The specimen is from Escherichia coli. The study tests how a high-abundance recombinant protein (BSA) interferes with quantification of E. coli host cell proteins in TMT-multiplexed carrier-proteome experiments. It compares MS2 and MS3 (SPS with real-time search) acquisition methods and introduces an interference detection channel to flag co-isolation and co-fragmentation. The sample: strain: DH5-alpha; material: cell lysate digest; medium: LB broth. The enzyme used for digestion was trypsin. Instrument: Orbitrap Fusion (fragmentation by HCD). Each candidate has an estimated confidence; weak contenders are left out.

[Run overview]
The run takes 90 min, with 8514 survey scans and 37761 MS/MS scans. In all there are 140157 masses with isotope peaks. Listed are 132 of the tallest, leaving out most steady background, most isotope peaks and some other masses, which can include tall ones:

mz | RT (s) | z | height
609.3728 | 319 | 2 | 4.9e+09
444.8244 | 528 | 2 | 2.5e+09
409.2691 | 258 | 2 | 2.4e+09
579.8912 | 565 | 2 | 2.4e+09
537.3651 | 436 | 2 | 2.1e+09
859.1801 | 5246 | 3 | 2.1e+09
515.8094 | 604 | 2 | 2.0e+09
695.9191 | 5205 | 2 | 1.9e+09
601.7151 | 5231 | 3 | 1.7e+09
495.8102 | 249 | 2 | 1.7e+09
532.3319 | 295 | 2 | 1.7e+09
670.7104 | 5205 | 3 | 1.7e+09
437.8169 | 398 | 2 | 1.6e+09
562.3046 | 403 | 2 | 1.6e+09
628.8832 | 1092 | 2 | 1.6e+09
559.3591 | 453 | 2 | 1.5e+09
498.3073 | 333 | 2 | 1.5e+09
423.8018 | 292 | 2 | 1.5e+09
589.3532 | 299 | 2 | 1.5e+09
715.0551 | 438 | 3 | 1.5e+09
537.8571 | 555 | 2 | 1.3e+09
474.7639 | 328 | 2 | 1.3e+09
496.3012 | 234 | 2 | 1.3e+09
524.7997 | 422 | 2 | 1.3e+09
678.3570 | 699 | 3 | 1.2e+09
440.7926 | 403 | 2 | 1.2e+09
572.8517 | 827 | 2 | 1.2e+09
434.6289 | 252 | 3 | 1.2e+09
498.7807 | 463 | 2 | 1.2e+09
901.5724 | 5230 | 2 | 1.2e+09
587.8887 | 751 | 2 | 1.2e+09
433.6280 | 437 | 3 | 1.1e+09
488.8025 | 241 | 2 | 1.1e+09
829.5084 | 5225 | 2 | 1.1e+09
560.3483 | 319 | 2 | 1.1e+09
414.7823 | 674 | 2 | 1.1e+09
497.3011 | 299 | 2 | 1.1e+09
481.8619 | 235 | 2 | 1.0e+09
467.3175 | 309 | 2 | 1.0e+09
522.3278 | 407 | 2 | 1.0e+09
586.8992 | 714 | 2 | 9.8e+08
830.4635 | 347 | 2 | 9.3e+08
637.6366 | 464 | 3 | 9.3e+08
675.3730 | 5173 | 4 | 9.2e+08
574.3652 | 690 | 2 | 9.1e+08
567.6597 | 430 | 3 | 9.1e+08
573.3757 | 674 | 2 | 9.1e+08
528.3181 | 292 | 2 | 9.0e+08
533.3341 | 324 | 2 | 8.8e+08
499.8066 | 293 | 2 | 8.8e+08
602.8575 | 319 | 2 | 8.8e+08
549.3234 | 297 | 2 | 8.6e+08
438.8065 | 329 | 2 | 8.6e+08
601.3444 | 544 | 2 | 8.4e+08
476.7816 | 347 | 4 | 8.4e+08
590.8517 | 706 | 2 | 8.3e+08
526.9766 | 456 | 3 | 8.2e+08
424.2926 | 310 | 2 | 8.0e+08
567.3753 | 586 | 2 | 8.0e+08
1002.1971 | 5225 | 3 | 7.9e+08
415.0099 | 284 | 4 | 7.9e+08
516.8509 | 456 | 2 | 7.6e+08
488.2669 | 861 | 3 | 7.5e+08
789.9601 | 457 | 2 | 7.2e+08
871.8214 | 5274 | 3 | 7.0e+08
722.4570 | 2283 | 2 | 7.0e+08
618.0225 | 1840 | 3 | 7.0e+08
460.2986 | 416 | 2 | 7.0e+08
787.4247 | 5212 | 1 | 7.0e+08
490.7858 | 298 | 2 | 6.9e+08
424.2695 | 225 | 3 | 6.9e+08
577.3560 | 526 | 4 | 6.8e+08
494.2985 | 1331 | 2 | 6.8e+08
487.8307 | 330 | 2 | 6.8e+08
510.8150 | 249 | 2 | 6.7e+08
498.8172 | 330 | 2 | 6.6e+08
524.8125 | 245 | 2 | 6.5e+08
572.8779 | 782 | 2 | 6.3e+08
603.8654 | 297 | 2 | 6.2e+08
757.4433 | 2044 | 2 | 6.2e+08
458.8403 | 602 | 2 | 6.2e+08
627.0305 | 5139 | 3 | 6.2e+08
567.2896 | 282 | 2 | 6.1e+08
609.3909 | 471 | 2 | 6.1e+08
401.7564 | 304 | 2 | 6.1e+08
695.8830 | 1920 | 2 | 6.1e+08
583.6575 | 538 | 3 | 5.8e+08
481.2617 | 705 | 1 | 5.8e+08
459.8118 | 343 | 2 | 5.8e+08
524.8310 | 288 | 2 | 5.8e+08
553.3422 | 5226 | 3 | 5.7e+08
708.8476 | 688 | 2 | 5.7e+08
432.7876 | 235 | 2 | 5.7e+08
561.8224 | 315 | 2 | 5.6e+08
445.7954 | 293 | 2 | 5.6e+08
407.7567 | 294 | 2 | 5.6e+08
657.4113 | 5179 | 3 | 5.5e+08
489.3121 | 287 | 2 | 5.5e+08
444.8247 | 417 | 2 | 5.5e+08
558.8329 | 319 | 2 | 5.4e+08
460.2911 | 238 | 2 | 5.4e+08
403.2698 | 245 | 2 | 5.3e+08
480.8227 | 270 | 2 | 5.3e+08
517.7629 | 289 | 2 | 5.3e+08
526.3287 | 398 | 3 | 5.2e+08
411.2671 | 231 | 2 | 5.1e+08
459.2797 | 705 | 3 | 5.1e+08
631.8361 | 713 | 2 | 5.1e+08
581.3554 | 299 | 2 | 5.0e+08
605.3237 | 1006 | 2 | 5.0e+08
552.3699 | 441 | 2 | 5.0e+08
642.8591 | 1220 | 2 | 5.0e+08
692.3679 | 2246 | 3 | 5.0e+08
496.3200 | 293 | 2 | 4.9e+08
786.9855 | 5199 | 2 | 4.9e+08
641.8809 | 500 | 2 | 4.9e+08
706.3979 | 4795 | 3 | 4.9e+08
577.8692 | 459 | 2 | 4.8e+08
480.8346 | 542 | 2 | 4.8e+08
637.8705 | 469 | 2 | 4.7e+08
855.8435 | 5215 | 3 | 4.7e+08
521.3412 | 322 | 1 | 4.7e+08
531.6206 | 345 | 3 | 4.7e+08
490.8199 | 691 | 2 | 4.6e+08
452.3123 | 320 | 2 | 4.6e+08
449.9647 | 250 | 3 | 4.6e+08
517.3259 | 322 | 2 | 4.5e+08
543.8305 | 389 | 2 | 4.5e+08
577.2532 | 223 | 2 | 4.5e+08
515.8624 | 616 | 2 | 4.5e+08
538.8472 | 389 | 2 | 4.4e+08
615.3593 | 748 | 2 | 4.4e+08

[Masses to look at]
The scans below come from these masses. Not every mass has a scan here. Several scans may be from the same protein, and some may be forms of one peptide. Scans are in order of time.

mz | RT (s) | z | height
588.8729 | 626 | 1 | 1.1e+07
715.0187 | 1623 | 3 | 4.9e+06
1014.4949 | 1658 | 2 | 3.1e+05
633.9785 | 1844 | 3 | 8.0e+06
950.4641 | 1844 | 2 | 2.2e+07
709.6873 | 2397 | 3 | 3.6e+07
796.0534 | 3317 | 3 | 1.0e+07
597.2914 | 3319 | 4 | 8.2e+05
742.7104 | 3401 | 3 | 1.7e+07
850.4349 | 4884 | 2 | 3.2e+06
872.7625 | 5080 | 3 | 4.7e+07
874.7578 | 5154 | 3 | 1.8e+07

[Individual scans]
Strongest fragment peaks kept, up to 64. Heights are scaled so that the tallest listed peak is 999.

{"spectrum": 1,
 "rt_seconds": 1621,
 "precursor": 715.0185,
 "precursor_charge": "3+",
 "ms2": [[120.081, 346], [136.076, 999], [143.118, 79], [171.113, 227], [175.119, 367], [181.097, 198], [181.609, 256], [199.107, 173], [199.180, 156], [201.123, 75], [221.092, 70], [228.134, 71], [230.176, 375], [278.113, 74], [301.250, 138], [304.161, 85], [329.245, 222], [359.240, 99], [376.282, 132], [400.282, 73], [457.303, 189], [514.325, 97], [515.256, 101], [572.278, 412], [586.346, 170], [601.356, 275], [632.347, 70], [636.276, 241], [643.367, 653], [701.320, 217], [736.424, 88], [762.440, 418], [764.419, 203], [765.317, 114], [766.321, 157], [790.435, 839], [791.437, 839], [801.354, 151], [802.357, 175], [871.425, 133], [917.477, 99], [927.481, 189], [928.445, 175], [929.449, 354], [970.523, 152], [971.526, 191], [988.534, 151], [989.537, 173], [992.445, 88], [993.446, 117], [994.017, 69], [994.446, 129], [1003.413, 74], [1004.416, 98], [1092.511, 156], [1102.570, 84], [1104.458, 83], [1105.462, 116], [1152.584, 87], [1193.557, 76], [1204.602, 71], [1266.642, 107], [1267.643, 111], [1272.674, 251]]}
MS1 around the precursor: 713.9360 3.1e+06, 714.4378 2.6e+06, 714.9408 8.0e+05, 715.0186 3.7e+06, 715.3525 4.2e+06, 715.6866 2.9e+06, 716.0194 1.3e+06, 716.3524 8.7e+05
Proposed sequence: [TMT6plex]-VQEGFPTYGGLEGGAM[Oxidation]ER
Probability correct: 99%
Identified fragments: 120.081 F immonium; 136.076 Y immonium; 175.119 y1; 228.134 int. GGL; 278.113 int. YGG; 304.161 y2; 329.245 b1; 457.303 b2; 515.256 y5-CH4SO; 572.278 y6-CH4SO; 586.346 b3; 636.276 y6; 643.367 b4; 701.320 y7-CH4SO; 762.440 a5; 765.317 y7; 790.435 b5; 791.437 b5 M+1; 871.425 y9-CH4SO; 970.523 b7-H2O; 988.534 b7; 989.537 b7 M+1; 992.445 y10

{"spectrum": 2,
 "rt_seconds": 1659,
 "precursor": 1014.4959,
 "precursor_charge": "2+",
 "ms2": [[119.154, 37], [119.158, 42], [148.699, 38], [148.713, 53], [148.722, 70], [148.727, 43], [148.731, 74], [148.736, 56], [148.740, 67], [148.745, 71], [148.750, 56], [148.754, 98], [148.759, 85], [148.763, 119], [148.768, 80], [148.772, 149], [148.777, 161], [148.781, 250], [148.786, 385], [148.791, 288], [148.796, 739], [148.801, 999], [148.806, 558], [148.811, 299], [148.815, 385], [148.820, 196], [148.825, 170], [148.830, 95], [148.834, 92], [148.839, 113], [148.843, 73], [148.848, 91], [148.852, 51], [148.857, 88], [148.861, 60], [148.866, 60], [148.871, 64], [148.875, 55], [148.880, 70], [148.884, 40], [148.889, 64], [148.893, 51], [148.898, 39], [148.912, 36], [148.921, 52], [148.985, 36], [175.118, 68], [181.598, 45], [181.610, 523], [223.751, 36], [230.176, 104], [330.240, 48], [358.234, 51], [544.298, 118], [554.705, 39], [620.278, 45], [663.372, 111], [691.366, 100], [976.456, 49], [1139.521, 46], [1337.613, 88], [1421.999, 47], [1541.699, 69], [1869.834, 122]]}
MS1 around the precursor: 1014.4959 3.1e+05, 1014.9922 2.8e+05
Proposed sequence: [TMT6plex]-QEGFPTYGGLEGGAMER
Probability correct: 85%
Identified fragments: 175.118 y1; 358.234 b1; 544.298 b3; 620.278 y6; 663.372 a4; 691.366 b4; 976.456 y10; 1139.521 y11; 1337.613 y13; 1541.699 y15

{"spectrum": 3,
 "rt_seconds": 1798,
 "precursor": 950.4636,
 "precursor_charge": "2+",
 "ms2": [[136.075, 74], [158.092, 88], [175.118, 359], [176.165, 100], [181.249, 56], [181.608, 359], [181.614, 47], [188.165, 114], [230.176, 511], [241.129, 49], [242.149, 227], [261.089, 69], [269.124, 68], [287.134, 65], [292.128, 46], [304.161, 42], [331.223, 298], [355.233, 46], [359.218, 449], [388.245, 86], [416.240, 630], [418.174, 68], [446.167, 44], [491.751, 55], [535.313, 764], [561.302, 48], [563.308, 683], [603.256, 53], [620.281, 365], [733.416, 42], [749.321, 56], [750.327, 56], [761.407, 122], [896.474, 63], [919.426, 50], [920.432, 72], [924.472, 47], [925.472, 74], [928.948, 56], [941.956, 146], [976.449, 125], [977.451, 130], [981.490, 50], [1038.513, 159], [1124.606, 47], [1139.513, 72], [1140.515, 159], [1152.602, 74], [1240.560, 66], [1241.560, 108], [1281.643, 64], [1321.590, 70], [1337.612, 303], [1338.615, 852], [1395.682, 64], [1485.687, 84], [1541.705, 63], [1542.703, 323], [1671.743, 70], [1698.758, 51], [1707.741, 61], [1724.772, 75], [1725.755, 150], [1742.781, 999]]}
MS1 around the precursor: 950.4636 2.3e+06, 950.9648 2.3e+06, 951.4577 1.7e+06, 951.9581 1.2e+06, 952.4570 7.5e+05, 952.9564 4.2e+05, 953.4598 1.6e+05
Against scan 2, this peptide measures about 128.06 Da lighter. The peaks in common include that scan's y1, y6, y10, y11, y13 and y15. Shifted by that mass: scan 2's b3 to 416.240 (b2 here), b4 to 563.308 (b3 here).
Proposed sequence: [TMT6plex]-EGFPTYGGLEGGAMER
Probability correct: 99%
Identified fragments: 136.075 Y immonium; 158.092 y1-NH3; 175.118 y1; 261.089 int. ME; 287.134 y2-NH3; 304.161 y2; 331.223 a1; 359.218 b1; 388.245 a2; 416.240 b2; 418.174 y3-NH3; 535.313 a3; 563.308 b3; 603.256 y6-NH3; 620.281 y6; 749.321 y7; 761.407 b5; 896.474 a6; 919.426 y9; 924.472 b6; 941.956 prec-NH3²⁺; 976.449 y10; 977.451 y10 M+1; 981.490 b7; 1038.513 b8; 1139.513 y11; 1240.560 y12; 1337.612 y13; 1541.705 y15

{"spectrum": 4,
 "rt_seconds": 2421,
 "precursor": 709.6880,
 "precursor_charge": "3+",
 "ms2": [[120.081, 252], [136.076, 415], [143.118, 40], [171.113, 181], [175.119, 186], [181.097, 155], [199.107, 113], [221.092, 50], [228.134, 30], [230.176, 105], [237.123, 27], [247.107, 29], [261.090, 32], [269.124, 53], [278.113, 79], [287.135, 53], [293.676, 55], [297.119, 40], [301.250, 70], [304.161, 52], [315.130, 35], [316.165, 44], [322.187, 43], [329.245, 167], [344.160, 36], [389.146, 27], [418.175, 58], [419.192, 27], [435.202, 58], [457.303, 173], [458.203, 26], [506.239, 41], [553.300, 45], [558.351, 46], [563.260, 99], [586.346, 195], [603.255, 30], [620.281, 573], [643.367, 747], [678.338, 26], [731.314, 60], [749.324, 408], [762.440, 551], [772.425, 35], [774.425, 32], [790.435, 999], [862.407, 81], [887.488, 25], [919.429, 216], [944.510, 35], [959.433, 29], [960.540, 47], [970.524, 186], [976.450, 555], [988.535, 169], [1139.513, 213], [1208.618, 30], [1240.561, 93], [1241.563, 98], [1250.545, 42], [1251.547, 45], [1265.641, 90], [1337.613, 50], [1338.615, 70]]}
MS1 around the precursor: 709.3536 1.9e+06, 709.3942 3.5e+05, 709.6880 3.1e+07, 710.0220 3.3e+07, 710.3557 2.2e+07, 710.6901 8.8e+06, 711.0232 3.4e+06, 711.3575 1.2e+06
Against scan 1, this peptide measures about 15.99 Da lighter. The peaks in common include scan 1's b4, b5, b7, y1 and y2. Shifted by that mass: scan 1's y6 to 620.281, y7 to 749.324, y10 to 976.450.
Proposed sequence: [TMT6plex]-VQEGFPTYGGLEGGAMER
Probability correct: 99%
Identified fragments: 120.081 F immonium; 136.076 Y immonium; 143.118 int. GL-CO; 171.113 int. GL; 175.119 y1; 181.097 int. PT-H2O; 199.107 int. PT; 221.092 int. YG; 228.134 int. GGL; 261.090 int. ME; 278.113 int. YGG; 287.135 y2-NH3; 297.119 int. QEG-H2O; 304.161 y2; 315.130 int. QEG; 389.146 int. GAME; 418.175 y3-NH3; 419.192 int. PTYG; 435.202 y3; 506.239 y4; 563.260 y5; 603.255 y6-NH3; 620.281 y6; 643.367 b4; 731.314 y7-H2O; 749.324 y7; 772.425 b5-H2O; 790.435 b5; 862.407 y8; 887.488 b6; 919.429 y9; 959.433 y10-NH3; 960.540 a7; 970.524 b7-H2O; 976.450 y10; 988.535 b7; 1139.513 y11; 1208.618 b9; 1240.561 y12; 1241.563 y12 M+1; 1265.641 b10; 1337.613 y13; 1338.615 y13 M+1

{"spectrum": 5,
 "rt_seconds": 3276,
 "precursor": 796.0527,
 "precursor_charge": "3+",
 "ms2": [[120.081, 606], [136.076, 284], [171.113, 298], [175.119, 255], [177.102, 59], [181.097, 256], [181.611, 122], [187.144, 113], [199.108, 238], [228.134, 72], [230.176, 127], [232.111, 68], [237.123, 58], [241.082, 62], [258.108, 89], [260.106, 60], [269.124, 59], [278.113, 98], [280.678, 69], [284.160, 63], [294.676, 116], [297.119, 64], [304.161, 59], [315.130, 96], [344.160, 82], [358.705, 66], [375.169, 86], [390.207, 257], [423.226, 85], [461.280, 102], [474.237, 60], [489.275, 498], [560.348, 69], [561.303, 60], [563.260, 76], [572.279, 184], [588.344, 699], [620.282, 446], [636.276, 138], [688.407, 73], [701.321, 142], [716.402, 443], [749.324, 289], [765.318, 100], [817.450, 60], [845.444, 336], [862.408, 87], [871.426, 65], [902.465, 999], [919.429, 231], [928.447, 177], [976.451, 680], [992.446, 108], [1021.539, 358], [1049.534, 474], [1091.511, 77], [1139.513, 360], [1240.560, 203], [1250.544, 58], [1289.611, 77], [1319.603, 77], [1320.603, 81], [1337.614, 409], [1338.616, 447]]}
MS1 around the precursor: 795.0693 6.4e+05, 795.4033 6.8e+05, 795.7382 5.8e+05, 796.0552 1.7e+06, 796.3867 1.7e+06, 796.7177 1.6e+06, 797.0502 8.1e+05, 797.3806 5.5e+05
Against scan 4, the neutral mass is about 259.09 Da heavier. Shared peaks include that scan's y6, y7, y8, y9, y10, y11, y12 and y13. Shifted by that mass: that scan's b4 to 902.465 (b6 here), b5 to 1049.534 (b7 here).
Proposed sequence: [TMT6plex]-C[Carbamidomethyl]VVQEGFPTYGGLEGGAMER
Probability correct: 99%
Identified fragments: 120.081 F immonium; 136.076 Y immonium; 171.113 int. GL; 175.119 y1; 181.097 int. PT-H2O; 199.108 int. PT; 228.134 int. VQ; 258.108 int. QE; 260.106 int. GAM; 278.113 int. YGG; 297.119 int. QEG-H2O; 304.161 y2; 315.130 int. QEG; 375.169 y7²⁺; 560.348 a3; 563.260 y5; 620.282 y6; 716.402 b4; 749.324 y7; 845.444 b5; 862.408 y8; 902.465 b6; 919.429 y9; 976.451 y10; 1021.539 a7; 1049.534 b7; 1139.513 y11; 1240.560 y12; 1319.603 y13-H2O; 1320.603 y13-H2O M+1; 1337.614 y13; 1338.616 y13 M+1

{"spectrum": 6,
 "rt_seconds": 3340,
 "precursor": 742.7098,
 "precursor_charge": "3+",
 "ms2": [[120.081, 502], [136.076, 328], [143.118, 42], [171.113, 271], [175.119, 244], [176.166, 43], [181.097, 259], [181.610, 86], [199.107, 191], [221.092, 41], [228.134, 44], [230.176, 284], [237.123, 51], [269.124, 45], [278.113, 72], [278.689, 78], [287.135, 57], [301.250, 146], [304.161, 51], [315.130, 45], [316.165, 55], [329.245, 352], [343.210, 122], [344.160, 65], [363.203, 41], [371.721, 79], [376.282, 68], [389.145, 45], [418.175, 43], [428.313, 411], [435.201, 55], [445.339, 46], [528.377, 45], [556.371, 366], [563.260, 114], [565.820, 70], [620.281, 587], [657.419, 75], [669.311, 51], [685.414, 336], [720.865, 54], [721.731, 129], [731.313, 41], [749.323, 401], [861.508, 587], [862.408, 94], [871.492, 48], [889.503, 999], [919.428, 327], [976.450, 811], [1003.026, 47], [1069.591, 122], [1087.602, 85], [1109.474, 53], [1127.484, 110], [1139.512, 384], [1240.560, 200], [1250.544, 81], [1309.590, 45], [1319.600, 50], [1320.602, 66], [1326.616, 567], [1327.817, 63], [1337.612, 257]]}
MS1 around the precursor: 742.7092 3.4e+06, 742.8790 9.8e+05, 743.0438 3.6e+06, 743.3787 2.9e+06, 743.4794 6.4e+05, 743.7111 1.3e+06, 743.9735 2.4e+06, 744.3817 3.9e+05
Compared with scan 4, this peptide measures about 99.07 Da heavier. The peaks in common include scan 4's y6, y7, y8, y9, y10, y11, y12 and y13. Shifted by that mass: scan 4's b5 to 889.503 (b6 here), b7 to 1087.602 (b8 here).
Proposed sequence: [TMT6plex]-VVQEGFPTYGGLEGGAMER
Probability correct: 99%
Identified fragments: 120.081 F immonium; 136.076 Y immonium; 143.118 int. GL-CO; 171.113 int. GL; 175.119 y1; 181.097 int. PT-H2O; 199.107 int. PT; 221.092 int. YG; 228.134 int. VQ; 278.113 int. YGG; 287.135 y2-NH3; 304.161 y2; 315.130 int. QEG; 389.145 int. GAME; 418.175 y3-NH3; 435.201 y3; 563.260 y5; 620.281 y6; 669.311 y13²⁺; 685.414 b4; 731.313 y7-H2O; 749.323 y7; 861.508 a6; 862.408 y8; 871.492 b6-H2O; 889.503 b6; 919.428 y9; 976.450 y10; 1069.591 b8-H2O; 1087.602 b8; 1139.512 y11; 1240.560 y12; 1319.600 y13-H2O; 1320.602 y13-H2O M+1; 1337.612 y13

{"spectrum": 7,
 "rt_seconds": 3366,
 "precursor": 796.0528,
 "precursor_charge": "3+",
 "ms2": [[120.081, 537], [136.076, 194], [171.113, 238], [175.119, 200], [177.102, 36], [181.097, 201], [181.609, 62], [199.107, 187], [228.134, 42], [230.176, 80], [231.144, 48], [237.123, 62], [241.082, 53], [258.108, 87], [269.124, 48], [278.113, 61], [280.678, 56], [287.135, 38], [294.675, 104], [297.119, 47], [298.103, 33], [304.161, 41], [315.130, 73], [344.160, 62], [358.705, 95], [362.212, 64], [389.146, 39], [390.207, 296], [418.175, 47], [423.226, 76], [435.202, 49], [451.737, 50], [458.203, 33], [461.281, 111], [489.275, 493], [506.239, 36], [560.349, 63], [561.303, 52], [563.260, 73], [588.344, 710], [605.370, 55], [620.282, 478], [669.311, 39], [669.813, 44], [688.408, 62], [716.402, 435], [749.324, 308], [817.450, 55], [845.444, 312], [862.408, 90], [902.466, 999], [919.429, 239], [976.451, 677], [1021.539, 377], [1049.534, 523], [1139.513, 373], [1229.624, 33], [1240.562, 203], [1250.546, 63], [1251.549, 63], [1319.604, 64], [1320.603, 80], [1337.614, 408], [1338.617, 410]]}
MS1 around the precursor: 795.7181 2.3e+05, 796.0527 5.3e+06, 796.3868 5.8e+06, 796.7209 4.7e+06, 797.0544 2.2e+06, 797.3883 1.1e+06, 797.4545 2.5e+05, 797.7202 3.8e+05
Same precursor as scan 5, but 2 min later. Shared peaks include that scan's y6, y7, y8, y9, y10, y11, y12 and y13.
Proposed sequence: [TMT6plex]-C[Carbamidomethyl]VVQEGFPTYGGLEGGAMER
Probability correct: 99%
Identified fragments: 120.081 F immonium; 136.076 Y immonium; 171.113 int. GL; 175.119 y1; 181.097 int. PT-H2O; 199.107 int. PT; 228.134 int. VQ; 258.108 int. QE; 278.113 int. YGG; 287.135 y2-NH3; 297.119 int. QEG-H2O; 304.161 y2; 315.130 int. QEG; 389.146 int. GAME; 418.175 y3-NH3; 435.202 y3; 506.239 y4; 563.260 y5; 620.282 y6; 669.311 y13²⁺; 669.813 y13²⁺ M+1; 716.402 b4; 749.324 y7; 845.444 b5; 862.408 y8; 902.466 b6; 919.429 y9; 976.451 y10; 1021.539 a7; 1049.534 b7; 1139.513 y11; 1229.624 b9-H2O; 1240.562 y12; 1319.604 y13-H2O; 1320.603 y13-H2O M+1; 1337.614 y13; 1338.617 y13 M+1

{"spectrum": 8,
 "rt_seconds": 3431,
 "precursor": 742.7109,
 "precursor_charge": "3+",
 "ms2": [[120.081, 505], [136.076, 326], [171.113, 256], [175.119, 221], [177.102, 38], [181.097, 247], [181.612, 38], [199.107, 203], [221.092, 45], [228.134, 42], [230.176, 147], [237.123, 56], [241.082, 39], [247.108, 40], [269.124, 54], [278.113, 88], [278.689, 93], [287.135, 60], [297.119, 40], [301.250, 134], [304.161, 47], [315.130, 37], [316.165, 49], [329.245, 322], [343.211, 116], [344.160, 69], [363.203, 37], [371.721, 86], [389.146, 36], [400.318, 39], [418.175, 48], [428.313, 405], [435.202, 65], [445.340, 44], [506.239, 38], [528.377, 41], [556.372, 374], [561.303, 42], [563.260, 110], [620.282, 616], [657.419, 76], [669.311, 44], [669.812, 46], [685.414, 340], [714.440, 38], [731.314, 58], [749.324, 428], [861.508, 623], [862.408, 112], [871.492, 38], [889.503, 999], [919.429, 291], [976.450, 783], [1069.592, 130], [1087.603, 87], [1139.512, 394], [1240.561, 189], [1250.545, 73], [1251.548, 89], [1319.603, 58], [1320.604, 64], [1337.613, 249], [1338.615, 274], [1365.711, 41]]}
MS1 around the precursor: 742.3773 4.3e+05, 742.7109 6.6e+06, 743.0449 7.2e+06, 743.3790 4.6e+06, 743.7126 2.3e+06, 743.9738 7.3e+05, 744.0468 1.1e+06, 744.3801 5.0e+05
Same precursor as scan 6, but 2 min later. Shared peaks include that scan's y7, y8, y9, y10, y11, y12, y13 and y13²⁺.
Proposed sequence: [TMT6plex]-VVQEGFPTYGGLEGGAMER
Probability correct: 99%
Identified fragments: 120.081 F immonium; 136.076 Y immonium; 171.113 int. GL; 175.119 y1; 181.097 int. PT-H2O; 199.107 int. PT; 221.092 int. YG; 228.134 int. VQ; 278.113 int. YGG; 287.135 y2-NH3; 297.119 int. QEG-H2O; 304.161 y2; 315.130 int. QEG; 389.146 int. GAME; 418.175 y3-NH3; 435.202 y3; 506.239 y4; 563.260 y5; 620.282 y6; 669.311 y13²⁺; 669.812 y13²⁺ M+1; 685.414 b4; 731.314 y7-H2O; 749.324 y7; 861.508 a6; 862.408 y8; 871.492 b6-H2O; 889.503 b6; 919.429 y9; 976.450 y10; 1069.592 b8-H2O; 1087.603 b8; 1139.512 y11; 1240.561 y12; 1319.603 y13-H2O; 1320.604 y13-H2O M+1; 1337.613 y13; 1338.615 y13 M+1

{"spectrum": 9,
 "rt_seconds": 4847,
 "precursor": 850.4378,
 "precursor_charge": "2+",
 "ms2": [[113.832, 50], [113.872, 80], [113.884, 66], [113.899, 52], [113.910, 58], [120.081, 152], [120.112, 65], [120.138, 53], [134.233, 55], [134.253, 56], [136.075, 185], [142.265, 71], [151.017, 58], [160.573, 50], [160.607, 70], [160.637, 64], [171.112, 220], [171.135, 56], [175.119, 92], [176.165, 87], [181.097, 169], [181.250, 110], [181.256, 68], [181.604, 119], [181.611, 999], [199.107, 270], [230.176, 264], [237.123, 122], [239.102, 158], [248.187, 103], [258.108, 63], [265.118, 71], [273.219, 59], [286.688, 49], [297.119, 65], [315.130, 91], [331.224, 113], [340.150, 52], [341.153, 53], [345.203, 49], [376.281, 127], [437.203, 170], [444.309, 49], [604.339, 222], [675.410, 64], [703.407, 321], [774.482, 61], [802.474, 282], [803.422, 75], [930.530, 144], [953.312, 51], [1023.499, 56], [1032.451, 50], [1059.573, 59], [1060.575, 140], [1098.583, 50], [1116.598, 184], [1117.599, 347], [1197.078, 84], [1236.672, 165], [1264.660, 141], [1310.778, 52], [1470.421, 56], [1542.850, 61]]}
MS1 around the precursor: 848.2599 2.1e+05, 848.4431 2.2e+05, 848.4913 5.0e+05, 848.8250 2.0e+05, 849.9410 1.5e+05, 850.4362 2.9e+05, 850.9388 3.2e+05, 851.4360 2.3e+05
Proposed sequence: [TMT6plex]-TLC[Carbamidomethyl]VVQEGFPTYG
Probability correct: 99%
Identified fragments: 120.081 F immonium; 136.075 Y immonium; 239.102 y2; 297.119 int. QEG-H2O; 315.130 int. QEG; 331.224 b1; 340.150 y3; 437.203 y4; 444.309 b2; 604.339 b3; 675.410 a4; 703.407 b4; 774.482 a5; 802.474 b5; 930.530 b6; 1059.573 b7; 1098.583 b8-H2O; 1116.598 b8

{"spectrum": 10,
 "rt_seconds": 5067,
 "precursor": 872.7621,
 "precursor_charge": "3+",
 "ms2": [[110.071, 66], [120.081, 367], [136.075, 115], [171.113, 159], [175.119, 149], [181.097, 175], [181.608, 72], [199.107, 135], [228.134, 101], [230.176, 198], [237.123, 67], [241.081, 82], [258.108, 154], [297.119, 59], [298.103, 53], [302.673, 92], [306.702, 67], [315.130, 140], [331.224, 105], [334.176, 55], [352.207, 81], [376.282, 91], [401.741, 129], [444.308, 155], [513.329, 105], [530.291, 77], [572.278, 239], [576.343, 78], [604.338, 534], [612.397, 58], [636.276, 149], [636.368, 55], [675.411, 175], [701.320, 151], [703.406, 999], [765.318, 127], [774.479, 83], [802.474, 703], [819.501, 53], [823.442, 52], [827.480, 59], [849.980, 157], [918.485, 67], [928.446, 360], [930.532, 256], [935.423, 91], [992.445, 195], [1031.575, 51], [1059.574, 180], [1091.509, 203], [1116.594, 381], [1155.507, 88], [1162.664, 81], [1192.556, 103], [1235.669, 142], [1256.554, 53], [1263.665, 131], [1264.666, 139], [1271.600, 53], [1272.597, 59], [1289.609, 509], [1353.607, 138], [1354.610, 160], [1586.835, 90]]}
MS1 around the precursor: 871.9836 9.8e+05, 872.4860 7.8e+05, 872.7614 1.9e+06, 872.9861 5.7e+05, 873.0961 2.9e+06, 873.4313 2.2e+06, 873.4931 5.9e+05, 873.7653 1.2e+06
Compared with scan 1, the neutral mass is about 473.23 Da heavier. Shared peaks include that scan's y1, y6, y7 and y10. Moved by the same mass: that scan's b1 to 802.474 (b5 here), b2 to 930.532 (b6 here), b3 to 1059.574 (b7 here), b4 to 1116.594 (b8 here), b5 to 1263.665 (b9 here).
Proposed sequence: [TMT6plex]-TLC[Carbamidomethyl]VVQEGFPTYGGLEGGAM[Oxidation]ER
Probability correct: 99%
Identified fragments: 120.081 F immonium; 136.075 Y immonium; 171.113 int. GL; 175.119 y1; 181.097 int. PT-H2O; 199.107 int. PT; 228.134 int. VQ; 258.108 int. QE; 297.119 int. QEG-H2O; 315.130 int. QEG; 331.224 b1; 444.308 b2; 572.278 y6-CH4SO; 576.343 a3; 604.338 b3; 636.276 y6; 675.411 a4; 701.320 y7-CH4SO; 703.406 b4; 765.318 y7; 774.479 a5; 802.474 b5; 928.446 y10-CH4SO; 930.532 b6; 935.423 y9; 992.445 y10; 1031.575 a7; 1059.574 b7; 1091.509 y11-CH4SO; 1116.594 b8; 1155.507 y11; 1192.556 y12-CH4SO; 1235.669 a9; 1256.554 y12; 1263.665 b9; 1264.666 b9 M+1; 1289.609 y13-CH4SO; 1353.607 y13; 1354.610 y13 M+1

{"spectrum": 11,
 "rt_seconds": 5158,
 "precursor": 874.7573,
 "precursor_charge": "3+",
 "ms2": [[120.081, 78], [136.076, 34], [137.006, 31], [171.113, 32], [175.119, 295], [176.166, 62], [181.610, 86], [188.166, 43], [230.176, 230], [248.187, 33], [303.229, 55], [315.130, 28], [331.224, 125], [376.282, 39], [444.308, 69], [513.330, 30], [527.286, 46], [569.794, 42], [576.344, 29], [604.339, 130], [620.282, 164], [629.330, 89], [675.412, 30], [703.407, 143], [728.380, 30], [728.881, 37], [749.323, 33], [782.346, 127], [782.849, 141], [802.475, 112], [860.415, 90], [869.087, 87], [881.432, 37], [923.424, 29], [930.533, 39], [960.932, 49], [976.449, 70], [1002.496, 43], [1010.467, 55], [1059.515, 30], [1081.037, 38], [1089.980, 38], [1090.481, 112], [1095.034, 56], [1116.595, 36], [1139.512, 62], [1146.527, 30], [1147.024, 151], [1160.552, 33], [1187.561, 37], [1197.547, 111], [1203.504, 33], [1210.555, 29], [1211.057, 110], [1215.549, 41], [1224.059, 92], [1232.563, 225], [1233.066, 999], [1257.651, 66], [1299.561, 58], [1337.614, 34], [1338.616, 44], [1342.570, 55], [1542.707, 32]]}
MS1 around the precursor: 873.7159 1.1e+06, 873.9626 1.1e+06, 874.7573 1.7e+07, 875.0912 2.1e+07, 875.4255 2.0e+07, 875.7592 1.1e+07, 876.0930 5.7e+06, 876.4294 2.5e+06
Proposed sequence: unknown

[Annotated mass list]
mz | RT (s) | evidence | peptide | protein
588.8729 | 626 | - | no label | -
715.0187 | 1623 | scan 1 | [TMT6plex]-VQEGFPTYGGLEGGAM[Oxidation]ER | tnaA
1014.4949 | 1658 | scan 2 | [TMT6plex]-QEGFPTYGGLEGGAMER | tnaA
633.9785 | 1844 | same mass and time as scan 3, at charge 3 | [TMT6plex]-EGFPTYGGLEGGAMER | tnaA
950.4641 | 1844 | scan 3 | [TMT6plex]-EGFPTYGGLEGGAMER | tnaA
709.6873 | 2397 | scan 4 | [TMT6plex]-VQEGFPTYGGLEGGAMER | tnaA
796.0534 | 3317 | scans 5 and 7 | [TMT6plex]-C[Carbamidomethyl]VVQEGFPTYGGLEGGAMER | tnaA
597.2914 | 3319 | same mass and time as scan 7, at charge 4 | [TMT6plex]-C[Carbamidomethyl]VVQEGFPTYGGLEGGAMER | tnaA
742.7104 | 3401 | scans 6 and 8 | [TMT6plex]-VVQEGFPTYGGLEGGAMER | tnaA
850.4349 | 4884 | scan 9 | [TMT6plex]-TLC[Carbamidomethyl]VVQEGFPTYG | tnaA
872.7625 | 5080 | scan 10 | [TMT6plex]-TLC[Carbamidomethyl]VVQEGFPTYGGLEGGAM[Oxidation]ER | tnaA
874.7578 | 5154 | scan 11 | no label | -

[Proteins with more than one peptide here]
- Scans 1, 2, 3, 4, 5, 6, 7, 8, 9 and 10: 7 peptides of Tryptophanase (tnaA, P0A853). These scans cover residues 296-317 of its 471 residues.